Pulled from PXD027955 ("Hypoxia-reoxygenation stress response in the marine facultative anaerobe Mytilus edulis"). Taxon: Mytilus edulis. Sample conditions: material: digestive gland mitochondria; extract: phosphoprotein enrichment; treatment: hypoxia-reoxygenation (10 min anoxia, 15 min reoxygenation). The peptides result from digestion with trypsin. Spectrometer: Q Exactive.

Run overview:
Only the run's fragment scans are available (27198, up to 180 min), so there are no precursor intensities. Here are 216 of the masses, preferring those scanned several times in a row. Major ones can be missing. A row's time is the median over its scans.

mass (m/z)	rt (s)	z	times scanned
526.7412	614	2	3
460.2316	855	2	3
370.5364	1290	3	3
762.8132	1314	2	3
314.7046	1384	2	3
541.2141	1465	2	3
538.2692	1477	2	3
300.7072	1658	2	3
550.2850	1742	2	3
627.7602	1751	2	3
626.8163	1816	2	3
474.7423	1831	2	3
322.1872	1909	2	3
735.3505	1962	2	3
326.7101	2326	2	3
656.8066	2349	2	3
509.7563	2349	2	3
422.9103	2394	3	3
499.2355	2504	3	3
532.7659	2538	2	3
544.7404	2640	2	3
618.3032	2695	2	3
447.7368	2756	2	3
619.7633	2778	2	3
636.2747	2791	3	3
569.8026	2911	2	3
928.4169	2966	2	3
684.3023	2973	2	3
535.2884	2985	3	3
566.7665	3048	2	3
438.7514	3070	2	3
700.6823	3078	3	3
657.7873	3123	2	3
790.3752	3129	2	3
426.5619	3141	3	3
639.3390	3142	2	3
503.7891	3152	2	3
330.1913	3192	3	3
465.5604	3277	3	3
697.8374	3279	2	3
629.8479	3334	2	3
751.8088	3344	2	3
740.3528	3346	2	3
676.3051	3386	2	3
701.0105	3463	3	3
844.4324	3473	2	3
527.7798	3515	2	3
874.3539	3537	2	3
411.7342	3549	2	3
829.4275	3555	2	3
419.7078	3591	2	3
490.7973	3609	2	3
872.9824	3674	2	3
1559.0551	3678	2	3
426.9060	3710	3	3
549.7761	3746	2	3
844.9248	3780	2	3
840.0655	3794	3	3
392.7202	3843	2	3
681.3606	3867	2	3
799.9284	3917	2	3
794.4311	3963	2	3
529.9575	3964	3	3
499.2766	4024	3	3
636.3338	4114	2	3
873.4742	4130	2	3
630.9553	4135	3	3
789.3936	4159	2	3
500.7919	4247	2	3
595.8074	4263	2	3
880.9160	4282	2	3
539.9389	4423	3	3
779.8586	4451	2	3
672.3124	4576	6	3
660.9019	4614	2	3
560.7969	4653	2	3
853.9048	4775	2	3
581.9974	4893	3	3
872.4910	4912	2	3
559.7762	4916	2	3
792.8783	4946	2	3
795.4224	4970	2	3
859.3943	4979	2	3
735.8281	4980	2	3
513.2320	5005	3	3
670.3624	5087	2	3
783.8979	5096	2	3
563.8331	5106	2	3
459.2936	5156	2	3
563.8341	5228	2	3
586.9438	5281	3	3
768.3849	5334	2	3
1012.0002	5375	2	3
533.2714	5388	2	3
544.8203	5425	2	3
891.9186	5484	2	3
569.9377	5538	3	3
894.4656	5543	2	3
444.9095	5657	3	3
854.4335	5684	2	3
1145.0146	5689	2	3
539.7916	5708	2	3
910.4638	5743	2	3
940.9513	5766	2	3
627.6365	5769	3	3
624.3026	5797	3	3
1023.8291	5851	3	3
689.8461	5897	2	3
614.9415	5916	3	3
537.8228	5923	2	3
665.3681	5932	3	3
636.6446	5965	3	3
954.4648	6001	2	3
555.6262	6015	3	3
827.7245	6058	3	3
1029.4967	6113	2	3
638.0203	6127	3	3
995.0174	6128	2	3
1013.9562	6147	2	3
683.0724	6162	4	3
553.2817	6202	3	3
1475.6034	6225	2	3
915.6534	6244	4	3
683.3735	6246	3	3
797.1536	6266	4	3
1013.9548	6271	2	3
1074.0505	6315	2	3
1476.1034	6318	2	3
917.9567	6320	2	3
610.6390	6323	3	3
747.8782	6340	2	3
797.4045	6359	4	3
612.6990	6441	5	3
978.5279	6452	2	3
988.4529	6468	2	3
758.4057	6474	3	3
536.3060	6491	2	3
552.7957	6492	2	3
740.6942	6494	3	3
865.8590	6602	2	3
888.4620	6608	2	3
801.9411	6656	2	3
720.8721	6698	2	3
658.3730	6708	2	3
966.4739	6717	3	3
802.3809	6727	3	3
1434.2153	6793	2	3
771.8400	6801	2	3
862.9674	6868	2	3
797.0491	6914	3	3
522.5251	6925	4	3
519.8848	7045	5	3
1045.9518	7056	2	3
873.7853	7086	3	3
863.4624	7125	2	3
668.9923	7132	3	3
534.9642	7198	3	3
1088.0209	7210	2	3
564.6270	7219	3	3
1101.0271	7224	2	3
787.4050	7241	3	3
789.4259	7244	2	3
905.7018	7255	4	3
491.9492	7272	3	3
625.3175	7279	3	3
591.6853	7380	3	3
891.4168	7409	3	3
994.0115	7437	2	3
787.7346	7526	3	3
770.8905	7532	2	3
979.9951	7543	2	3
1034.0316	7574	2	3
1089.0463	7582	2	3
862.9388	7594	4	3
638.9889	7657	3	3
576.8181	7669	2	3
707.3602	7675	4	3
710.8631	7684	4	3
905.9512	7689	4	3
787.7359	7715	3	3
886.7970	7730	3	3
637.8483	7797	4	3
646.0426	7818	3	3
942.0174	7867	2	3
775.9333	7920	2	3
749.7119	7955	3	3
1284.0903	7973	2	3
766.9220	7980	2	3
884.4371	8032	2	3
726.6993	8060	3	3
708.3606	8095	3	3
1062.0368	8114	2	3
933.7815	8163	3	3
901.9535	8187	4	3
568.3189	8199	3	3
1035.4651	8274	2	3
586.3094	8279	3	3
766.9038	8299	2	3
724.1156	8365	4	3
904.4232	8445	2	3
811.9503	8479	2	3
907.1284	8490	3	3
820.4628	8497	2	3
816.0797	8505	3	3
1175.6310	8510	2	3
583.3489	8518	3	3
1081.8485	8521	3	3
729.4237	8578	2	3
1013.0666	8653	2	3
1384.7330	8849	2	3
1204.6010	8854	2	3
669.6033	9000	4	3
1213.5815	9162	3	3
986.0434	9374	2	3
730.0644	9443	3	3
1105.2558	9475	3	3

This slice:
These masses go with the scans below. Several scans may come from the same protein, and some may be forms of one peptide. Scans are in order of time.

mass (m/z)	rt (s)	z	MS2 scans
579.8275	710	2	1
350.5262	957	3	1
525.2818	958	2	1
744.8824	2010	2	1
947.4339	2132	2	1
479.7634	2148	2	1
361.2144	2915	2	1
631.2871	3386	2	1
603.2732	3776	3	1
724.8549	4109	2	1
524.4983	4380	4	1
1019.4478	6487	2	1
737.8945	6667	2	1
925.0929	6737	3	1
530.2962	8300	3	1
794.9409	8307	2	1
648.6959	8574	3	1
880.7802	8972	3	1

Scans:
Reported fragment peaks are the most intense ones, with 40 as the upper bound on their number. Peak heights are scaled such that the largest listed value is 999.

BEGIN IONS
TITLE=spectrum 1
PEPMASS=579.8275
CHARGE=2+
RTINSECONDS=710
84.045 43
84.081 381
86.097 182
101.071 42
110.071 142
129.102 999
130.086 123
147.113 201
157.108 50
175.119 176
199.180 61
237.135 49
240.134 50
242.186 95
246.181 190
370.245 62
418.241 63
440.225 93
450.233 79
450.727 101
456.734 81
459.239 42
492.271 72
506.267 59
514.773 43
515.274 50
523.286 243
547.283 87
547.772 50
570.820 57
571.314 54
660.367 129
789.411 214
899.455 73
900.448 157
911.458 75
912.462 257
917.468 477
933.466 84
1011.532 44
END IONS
Peptide: IKQELEKDR [99%]
Protein: UBX domain-containing protein (MEDL_2534, A0A8S3PSL5)
Matched peaks: 175.119 is y1; 418.241 is y3; 547.283 is y4; 660.367 is y5; 789.411 is y6; 917.468 is y7; 459.239 is y7^2; 523.286 is y8^2; 242.186 is b2; 370.245 is b3; 157.108 is y1-18; 899.455 is y7-18; 900.448 is y7-17; 450.233 is y7-18^2; 450.727 is y7-17^2; 514.773 is y8-17^2; 570.820 is precursor-18^2; 571.314 is precursor-17^2; 84.045 is imm(E-18); 84.081 is imm(K-17); 86.097 is imm(L/I); 101.071 is imm(Q); 515.274 is y8-17^2+i

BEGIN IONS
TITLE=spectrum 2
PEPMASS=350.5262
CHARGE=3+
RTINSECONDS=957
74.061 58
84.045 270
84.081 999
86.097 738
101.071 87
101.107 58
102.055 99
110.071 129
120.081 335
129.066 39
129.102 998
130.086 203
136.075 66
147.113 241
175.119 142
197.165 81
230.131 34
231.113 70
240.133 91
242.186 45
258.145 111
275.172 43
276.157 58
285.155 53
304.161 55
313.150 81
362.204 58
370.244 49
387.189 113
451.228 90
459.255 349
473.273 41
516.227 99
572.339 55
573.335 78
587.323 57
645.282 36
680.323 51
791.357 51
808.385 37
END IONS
Peptide: LKQFQEEK [98%]
Protein: UBX domain-containing protein (MEDL_2534, A0A8S3PSL5)
Matched peaks: 147.113 is y1; 74.061 is y1^2; 276.157 is y2; 680.323 is y5; 808.385 is y6; 242.186 is b2; 370.244 is b3; 129.102 is y1-18; 130.086 is y1-17; 258.145 is y2-18; 387.189 is y3-18; 516.227 is y4-17; 791.357 is y6-17; 84.045 is imm(E-18); 84.081 is imm(K-17); 86.097 is imm(L/I); 101.071 is imm(Q); 101.107 is imm(K); 102.055 is imm(E); 120.081 is imm(F)

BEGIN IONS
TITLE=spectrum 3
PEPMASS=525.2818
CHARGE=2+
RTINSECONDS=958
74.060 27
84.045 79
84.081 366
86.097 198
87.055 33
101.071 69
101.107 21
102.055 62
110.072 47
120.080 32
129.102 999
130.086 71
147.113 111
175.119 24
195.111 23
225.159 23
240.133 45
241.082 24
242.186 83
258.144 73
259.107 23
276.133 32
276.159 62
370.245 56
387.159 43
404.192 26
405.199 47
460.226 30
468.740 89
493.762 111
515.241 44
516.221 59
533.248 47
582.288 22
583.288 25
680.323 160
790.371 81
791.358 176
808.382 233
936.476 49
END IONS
The same neutral mass as scan 2, in a different charge state and at about the same time. The peaks in common include scan 2's b2, b3, y1, y2, y5 and y6.
Peptide: LKQFQEEK [99%]
Protein: UBX domain-containing protein (MEDL_2534, A0A8S3PSL5)
Matched peaks: 147.113 is y1; 276.159 is y2; 405.199 is y3; 533.248 is y4; 680.323 is y5; 808.382 is y6; 936.476 is y7; 468.740 is y7^2; 242.186 is b2; 370.245 is b3; 129.102 is y1-18; 130.086 is y1-17; 258.144 is y2-18; 515.241 is y4-18; 790.371 is y6-18; 791.358 is y6-17; 460.226 is y7-17^2; 225.159 is b2-17; 276.133 is internal-QF; 404.192 is internal-QFQ; 84.045 is imm(E-18); 84.081 is imm(K-17); 86.097 is imm(L/I); 101.071 is imm(Q); 101.107 is imm(K); 102.055 is imm(E); 120.080 is imm(F)

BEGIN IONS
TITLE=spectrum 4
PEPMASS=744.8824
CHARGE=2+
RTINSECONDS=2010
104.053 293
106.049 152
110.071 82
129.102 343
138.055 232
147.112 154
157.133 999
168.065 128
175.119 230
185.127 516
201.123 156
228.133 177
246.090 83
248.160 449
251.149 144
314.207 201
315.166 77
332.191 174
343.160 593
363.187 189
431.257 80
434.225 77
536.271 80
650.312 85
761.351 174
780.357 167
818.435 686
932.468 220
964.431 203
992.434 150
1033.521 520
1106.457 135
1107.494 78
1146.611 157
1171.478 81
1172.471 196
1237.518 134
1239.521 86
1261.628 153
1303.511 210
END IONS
Peptide: INDITNPTSTEKR [99%]
Protein: Ndh1 (MEDL_9261, A0A8S3QHP6)
Matched peaks: 175.119 is y1; 818.435 is y7; 932.468 is y8; 1033.521 is y9; 1146.611 is y10; 1261.628 is y11; 228.133 is b2; 343.160 is b3; 315.166 is a3

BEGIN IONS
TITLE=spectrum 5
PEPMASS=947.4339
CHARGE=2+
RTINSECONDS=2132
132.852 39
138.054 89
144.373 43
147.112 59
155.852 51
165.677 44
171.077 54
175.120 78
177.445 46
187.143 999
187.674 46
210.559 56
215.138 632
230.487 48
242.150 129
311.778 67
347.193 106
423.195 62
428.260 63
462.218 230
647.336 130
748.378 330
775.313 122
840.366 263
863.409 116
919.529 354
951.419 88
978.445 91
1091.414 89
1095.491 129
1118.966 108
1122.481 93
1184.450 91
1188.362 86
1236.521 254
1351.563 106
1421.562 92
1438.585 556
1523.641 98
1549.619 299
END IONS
Peptide: TILQSDNGSDDTGKDAEK [99%]
Protein: SERINC1_3 (MEDL_47464, A0A8S3TMB9)
Matched peaks: 147.112 is y1; 347.193 is y3; 462.218 is y4; 647.336 is y6; 748.378 is y7; 863.409 is y8; 978.445 is y9; 1122.481 is y11; 1236.521 is y12; 1351.563 is y13; 1438.585 is y14; 840.366 is y16^2; 215.138 is b2; 1421.562 is y14-17; 1549.619 is y15-17; 775.313 is y15-17^2; 187.143 is a2; 242.150 is internal-LQ

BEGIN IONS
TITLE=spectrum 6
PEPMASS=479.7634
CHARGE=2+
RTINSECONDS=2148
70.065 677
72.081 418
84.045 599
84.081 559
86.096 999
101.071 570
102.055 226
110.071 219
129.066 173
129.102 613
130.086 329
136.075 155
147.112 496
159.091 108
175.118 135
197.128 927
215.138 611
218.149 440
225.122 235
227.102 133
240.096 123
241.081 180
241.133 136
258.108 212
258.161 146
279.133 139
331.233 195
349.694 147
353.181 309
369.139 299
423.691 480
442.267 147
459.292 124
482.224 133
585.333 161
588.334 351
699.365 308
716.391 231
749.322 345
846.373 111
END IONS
Peptide: ELQEQLAK [99%]
Protein: UBX domain-containing protein (MEDL_2534, A0A8S3PSL5)
Matched peaks: 147.112 is y1; 218.149 is y2; 331.233 is y3; 459.292 is y4; 588.334 is y5; 716.391 is y6; 129.102 is y1-18; 130.086 is y1-17; 442.267 is y4-17; 699.365 is y6-17; 349.694 is y6-18^2; 225.122 is b2-18; 353.181 is b3-18; 482.224 is b4-18; 102.055 is a1; 215.138 is a2; 240.096 is internal-QE-18; 258.108 is internal-QE; 84.045 is imm(E-18); 84.081 is imm(K-17); 86.096 is imm(L/I); 101.071 is imm(Q)

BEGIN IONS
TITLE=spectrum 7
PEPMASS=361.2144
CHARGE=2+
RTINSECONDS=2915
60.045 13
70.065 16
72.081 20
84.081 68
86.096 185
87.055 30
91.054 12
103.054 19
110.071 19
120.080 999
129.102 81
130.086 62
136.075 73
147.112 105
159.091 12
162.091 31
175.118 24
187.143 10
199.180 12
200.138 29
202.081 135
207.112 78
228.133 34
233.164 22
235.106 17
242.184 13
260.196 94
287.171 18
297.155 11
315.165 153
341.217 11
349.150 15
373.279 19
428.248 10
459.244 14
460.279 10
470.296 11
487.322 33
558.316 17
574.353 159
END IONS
Peptide: GTVGFLK [25%] or GLGSIFK [5%]
The fragments do not clearly separate these candidates.
Protein: Uncharacterized protein (MEDL_64288, A0A8S3V5Z1), if the peptide is right
Matched peaks (top candidate): 147.112 is y1; 260.196 is y2; 315.165 is b4; 129.102 is y1-18; 130.086 is y1-17; 242.184 is y2-18; 297.155 is b4-18; 287.171 is a4; 72.081 is imm(V); 84.081 is imm(K-17); 86.096 is imm(L/I); 120.080 is imm(F)

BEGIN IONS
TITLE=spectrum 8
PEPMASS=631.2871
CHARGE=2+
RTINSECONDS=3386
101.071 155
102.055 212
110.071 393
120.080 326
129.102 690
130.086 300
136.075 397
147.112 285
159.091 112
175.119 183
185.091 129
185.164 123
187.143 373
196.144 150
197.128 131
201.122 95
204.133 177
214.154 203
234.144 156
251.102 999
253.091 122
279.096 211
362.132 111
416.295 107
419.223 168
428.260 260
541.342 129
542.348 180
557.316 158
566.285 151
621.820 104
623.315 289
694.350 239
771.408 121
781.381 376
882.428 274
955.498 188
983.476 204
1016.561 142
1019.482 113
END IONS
Peptide: DYTTSAGFGQSK [99%]
Protein: RDH13 (MEDL_62966, A0A8S3VAZ7)
Matched peaks: 147.112 is y1; 234.144 is y2; 419.223 is y4; 623.315 is y6; 694.350 is y7; 781.381 is y8; 882.428 is y9; 983.476 is y10; 279.096 is b2; 129.102 is y1-18; 130.086 is y1-17; 362.132 is b3-18; 251.102 is a2; 101.071 is imm(Q); 120.080 is imm(F); 136.075 is imm(Y)

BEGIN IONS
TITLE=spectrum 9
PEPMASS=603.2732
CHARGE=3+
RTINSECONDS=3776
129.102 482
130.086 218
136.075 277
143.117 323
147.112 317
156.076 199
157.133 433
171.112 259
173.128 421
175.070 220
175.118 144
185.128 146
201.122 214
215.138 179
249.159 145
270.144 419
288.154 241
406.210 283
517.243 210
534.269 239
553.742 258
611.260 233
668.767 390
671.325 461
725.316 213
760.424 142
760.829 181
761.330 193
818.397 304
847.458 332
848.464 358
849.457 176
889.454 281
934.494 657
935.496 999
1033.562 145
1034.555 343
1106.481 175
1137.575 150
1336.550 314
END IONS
Peptide: SSIAIDDC[+57.0215]QFHQC[+57.0215]VK [99%]
Protein: RNA helicase (MEDL_2870, A0A8S3PUI8)
Matched peaks: 147.112 is y1; 406.210 is y3; 534.269 is y4; 671.325 is y5; 818.397 is y6; 1106.481 is y8; 553.742 is y8^2; 611.260 is y9^2; 1336.550 is y10; 668.767 is y10^2; 725.316 is y11^2; 760.829 is y12^2; 175.070 is b2; 288.154 is b3; 129.102 is y1-18; 130.086 is y1-17; 517.243 is y4-17; 270.144 is b3-18; 157.133 is internal-IA-28; 173.128 is internal-SI-28; 185.128 is internal-IA; 201.122 is internal-SI; 761.330 is y12^2+i

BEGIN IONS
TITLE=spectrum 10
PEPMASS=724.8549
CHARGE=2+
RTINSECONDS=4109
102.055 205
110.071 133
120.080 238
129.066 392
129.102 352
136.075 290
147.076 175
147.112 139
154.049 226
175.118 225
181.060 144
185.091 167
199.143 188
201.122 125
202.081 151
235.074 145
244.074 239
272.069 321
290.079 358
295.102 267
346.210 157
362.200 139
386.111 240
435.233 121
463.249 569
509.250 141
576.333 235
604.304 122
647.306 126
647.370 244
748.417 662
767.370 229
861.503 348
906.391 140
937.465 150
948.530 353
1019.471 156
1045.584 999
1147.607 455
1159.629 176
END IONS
Peptide: EC[+57.0215]NPSLTAITGGTK [99%]
Protein: SERINC1_3 (MEDL_47464, A0A8S3TMB9)
Matched peaks: 147.112 is y1; 362.200 is y4; 463.249 is y5; 576.333 is y6; 647.370 is y7; 748.417 is y8; 861.503 is y9; 948.530 is y10; 1045.584 is y11; 1159.629 is y12; 290.079 is b2; 129.102 is y1-18; 272.069 is b2-18; 386.111 is b3-18; 102.055 is a1; 185.091 is internal-PS; 201.122 is internal-SL

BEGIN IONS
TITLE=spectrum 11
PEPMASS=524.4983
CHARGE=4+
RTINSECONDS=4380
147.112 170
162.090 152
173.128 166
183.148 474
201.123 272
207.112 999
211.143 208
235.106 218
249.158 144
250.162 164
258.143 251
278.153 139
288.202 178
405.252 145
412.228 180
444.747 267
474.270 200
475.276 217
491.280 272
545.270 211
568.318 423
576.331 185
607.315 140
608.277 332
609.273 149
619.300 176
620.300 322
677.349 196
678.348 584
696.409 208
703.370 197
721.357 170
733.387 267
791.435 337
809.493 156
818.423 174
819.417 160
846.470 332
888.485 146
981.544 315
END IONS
Peptide: SFYDSNDDGIGDLKGVHQK [90%]
Protein: SLC3A1 (MEDL_23333, A0A8S3RII7)
Matched peaks: 147.112 is y1; 412.228 is y3; 568.318 is y5; 696.409 is y6; 809.493 is y7; 405.252 is y7^2; 981.544 is y9; 491.280 is y9^2; 576.331 is y11^2; 235.106 is b2; 258.143 is y2-17; 207.112 is a2

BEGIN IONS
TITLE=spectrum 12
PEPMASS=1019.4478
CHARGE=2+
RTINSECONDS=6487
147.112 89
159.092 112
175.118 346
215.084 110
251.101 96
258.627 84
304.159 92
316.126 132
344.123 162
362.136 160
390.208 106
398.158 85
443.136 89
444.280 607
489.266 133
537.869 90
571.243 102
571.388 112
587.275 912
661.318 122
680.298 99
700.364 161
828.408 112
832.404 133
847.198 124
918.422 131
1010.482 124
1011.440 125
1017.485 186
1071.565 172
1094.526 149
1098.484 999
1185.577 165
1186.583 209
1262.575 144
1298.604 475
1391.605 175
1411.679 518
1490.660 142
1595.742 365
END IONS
Peptide: DYEC[+57.0215]NGIDEIQLPGEER as its M+1 isotope [80%] or DYEC[+57.0215]N[+0.9840]GIDEIQLPGEER [10%]
A deamidated peptide is hard to tell from a heavier isotope of the unmodified one.
Protein: SID1 transmembrane family member 2,SID1 transmembrane family member 1 (MEDL_66619, A0A8S3VMX6)
Matched peaks (top candidate): 175.118 is y1; 304.159 is y2; 587.275 is y5; 700.364 is y6; 828.408 is y7; 1185.577 is y10; 251.101 is a2; 1186.583 is y10+i

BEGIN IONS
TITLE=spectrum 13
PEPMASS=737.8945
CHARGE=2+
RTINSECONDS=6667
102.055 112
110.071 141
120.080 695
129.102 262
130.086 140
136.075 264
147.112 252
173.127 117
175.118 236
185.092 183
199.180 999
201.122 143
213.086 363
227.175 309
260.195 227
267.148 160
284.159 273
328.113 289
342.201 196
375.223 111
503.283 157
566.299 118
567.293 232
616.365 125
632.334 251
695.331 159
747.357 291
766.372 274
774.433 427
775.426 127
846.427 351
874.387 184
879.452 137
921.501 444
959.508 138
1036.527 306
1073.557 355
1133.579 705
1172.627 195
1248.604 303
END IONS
Peptide: LIDPDFGTLQDLK [99%]
Protein: SLC3A1 (MEDL_23333, A0A8S3RII7)
Matched peaks: 147.112 is y1; 260.195 is y2; 375.223 is y3; 503.283 is y4; 616.365 is y5; 774.433 is y7; 921.501 is y8; 1036.527 is y9; 1133.579 is y10; 567.293 is y10^2; 1248.604 is y11; 227.175 is b2; 342.201 is b3; 129.102 is y1-18; 130.086 is y1-17; 199.180 is a2; 185.092 is internal-DP-28; 213.086 is internal-DP; 328.113 is internal-DPD; 120.080 is imm(F)

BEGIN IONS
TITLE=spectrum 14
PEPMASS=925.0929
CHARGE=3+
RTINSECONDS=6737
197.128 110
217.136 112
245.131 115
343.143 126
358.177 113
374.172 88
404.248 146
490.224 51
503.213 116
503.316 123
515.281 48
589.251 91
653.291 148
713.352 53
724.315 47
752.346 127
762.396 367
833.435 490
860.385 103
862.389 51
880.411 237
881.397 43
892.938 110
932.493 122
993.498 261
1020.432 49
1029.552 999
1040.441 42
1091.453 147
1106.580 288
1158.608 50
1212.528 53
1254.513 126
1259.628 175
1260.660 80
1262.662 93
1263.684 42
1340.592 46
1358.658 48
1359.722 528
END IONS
Peptide: unidentified

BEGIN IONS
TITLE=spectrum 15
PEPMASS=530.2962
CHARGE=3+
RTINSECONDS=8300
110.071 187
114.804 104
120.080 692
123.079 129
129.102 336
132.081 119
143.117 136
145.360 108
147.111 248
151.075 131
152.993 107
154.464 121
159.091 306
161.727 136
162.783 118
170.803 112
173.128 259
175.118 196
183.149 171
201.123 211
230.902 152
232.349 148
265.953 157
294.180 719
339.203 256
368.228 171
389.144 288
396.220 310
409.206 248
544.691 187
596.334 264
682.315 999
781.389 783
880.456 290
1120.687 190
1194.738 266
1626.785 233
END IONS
Peptide: LSPLQGIVVSWDFK [99%]
Protein: SLC3A1 (MEDL_23333, A0A8S3RII7)
Matched peaks: 147.111 is y1; 294.180 is y2; 409.206 is y3; 682.315 is y5; 781.389 is y6; 880.456 is y7; 201.123 is b2; 596.334 is b6; 129.102 is y1-18; 173.128 is a2; 339.203 is internal-PLQ; 389.144 is internal-SWD; 396.220 is internal-PLQG; 120.080 is imm(F); 159.091 is imm(W)

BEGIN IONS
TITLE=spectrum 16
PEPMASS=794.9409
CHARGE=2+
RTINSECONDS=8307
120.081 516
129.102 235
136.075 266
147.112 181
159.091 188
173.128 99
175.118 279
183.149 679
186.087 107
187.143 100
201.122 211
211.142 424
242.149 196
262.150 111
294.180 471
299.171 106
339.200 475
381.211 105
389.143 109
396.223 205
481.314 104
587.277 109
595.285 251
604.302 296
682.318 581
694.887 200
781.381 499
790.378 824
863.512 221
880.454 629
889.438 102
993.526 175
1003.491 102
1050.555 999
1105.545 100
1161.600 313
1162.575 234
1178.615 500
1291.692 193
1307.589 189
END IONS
The same neutral mass as scan 15, in a different charge state and at about the same time. Shared peaks include scan 15's b2, y1, y2, y5, y6 and y7.
Peptide: LSPLQGIVVSWDFK [99%]
Protein: SLC3A1 (MEDL_23333, A0A8S3RII7)
Matched peaks: 147.112 is y1; 294.180 is y2; 595.285 is y4; 682.318 is y5; 781.381 is y6; 880.454 is y7; 993.526 is y8; 1050.555 is y9; 1178.615 is y10; 1291.692 is y11; 694.887 is y12^2; 201.122 is b2; 129.102 is y1-18; 1161.600 is y10-17; 173.128 is a2; 183.149 is internal-PL-28; 186.087 is internal-QG; 211.142 is internal-PL; 242.149 is internal-LQ; 299.171 is internal-LQG; 339.200 is internal-PLQ; 389.143 is internal-SWD; 396.223 is internal-PLQG; 120.081 is imm(F); 159.091 is imm(W)

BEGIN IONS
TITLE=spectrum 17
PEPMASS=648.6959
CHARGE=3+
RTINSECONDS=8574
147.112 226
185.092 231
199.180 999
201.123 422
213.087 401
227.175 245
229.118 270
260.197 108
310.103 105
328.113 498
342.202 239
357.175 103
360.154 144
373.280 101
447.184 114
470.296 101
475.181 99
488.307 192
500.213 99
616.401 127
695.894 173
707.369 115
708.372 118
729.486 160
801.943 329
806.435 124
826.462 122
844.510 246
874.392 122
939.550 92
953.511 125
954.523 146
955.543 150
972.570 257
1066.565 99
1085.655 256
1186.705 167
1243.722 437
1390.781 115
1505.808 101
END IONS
Relative to scan 13, this peptide measures about 469.29 Da heavier. Recurring here: scan 13's b2, b3, y1 and y2. Shifted by that mass: scan 13's y3 to 844.510 (y7 here), y4 to 972.570 (y8 here), y5 to 1085.655 (y9 here), y7 to 1243.722 (y11 here), y8 to 1390.781 (y12 here).
Peptide: LIDPDFGTLQDLKDLIK [99%]
Protein: SLC3A1 (MEDL_23333, A0A8S3RII7)
Matched peaks: 147.112 is y1; 260.197 is y2; 373.280 is y3; 488.307 is y4; 616.401 is y5; 729.486 is y6; 844.510 is y7; 972.570 is y8; 1085.655 is y9; 1186.705 is y10; 1243.722 is y11; 1390.781 is y12; 695.894 is y12^2; 1505.808 is y13; 801.943 is y14^2; 227.175 is b2; 342.202 is b3; 470.296 is y4-18; 955.543 is y8-17; 199.180 is a2; 185.092 is internal-DP-28; 201.123 is internal-ID-28; 213.087 is internal-DP; 229.118 is internal-ID; 328.113 is internal-DPD; 357.175 is internal-LQD; 360.154 is internal-PDF; 475.181 is internal-DPDF

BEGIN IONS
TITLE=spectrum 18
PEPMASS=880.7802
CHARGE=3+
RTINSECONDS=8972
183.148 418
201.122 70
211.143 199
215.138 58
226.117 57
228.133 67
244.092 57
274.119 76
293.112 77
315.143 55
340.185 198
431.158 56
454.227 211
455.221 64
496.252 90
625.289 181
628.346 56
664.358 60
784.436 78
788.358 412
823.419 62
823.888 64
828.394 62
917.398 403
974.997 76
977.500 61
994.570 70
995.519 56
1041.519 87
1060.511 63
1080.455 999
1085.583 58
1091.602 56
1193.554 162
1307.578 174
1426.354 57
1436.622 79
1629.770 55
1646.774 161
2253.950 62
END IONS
Peptide: GVISWQLPLPLENIYEYEYASR [90%]
Protein: SID1 transmembrane family member 2,SID1 transmembrane family member 1 (MEDL_66619, A0A8S3VMX6)
Matched peaks: 496.252 is y4; 625.289 is y5; 788.358 is y6; 917.398 is y7; 1080.455 is y8; 1193.554 is y9; 1307.578 is y10; 1436.622 is y11; 1646.774 is y13; 823.888 is y13^2; 784.436 is b7; 994.570 is b9; 1629.770 is y13-17; 183.148 is internal-LP-28; 201.122 is internal-IS; 211.143 is internal-LP; 228.133 is internal-NI; 244.092 is internal-EN; 274.119 is internal-SW; 293.112 is internal-YE; 315.143 is internal-WQ; 340.185 is internal-PLE; 454.227 is internal-PLEN

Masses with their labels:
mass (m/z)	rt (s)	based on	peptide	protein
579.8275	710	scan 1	IKQELEKDR	UBX domain-containing protein (A0A8S3PSL5)
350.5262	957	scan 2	LKQFQEEK	UBX domain-containing protein (A0A8S3PSL5)
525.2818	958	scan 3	LKQFQEEK	UBX domain-containing protein (A0A8S3PSL5)
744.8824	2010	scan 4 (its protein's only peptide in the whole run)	INDITNPTSTEKR	Ndh1 (A0A8S3QHP6) (rests on one peptide)
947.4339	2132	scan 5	TILQSDNGSDDTGKDAEK	SERINC1_3 (A0A8S3TMB9)
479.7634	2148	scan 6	ELQEQLAK	UBX domain-containing protein (A0A8S3PSL5)
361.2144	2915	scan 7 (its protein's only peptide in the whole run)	GTVGFLK (only a guess)	Uncharacterized protein (A0A8S3V5Z1), if the peptide is right (rests on one peptide)
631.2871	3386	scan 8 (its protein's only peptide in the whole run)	DYTTSAGFGQSK	RDH13 (A0A8S3VAZ7) (rests on one peptide)
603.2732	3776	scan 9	SSIAIDDC[+57.0215]QFHQC[+57.0215]VK	RNA helicase (A0A8S3PUI8)
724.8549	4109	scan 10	EC[+57.0215]NPSLTAITGGTK	SERINC1_3 (A0A8S3TMB9)
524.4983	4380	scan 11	SFYDSNDDGIGDLKGVHQK	SLC3A1 (A0A8S3RII7)
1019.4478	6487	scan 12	DYEC[+57.0215]NGIDEIQLPGEER as its M+1 isotope (uncertain)	SID1 transmembrane family member 2,SID1 transmembrane family member 1 (A0A8S3VMX6)
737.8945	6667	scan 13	LIDPDFGTLQDLK	SLC3A1 (A0A8S3RII7)
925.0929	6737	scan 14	unknown	-
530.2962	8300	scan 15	LSPLQGIVVSWDFK	SLC3A1 (A0A8S3RII7)
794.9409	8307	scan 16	LSPLQGIVVSWDFK	SLC3A1 (A0A8S3RII7)
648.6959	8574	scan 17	LIDPDFGTLQDLKDLIK	SLC3A1 (A0A8S3RII7)
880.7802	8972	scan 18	GVISWQLPLPLENIYEYEYASR	SID1 transmembrane family member 2,SID1 transmembrane family member 1 (A0A8S3VMX6)

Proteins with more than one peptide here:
- Scans 1, 2, 3 and 6: 3 peptides of UBX domain-containing protein (MEDL_2534, A0A8S3PSL5). These scans cover residues 211-218, 222-229 and 241-249 of its 273 residues.
- Scans 5 and 10: 2 peptides of SERINC1_3 (MEDL_47464, A0A8S3TMB9). These scans cover residues 299-312 and 362-379 of its 1315 residues.
- Scans 11, 13, 15, 16 and 17: 4 peptides of SLC3A1 (MEDL_23333, A0A8S3RII7). These scans cover residues 119-137, 171-187 and 606-619 of its 623 residues.
- Scans 12 and 18: 2 peptides of SID1 transmembrane family member 2,SID1 transmembrane family member 1 (MEDL_66619, A0A8S3VMX6). These scans cover residues 623-644 and 789-805 of its 1430 residues.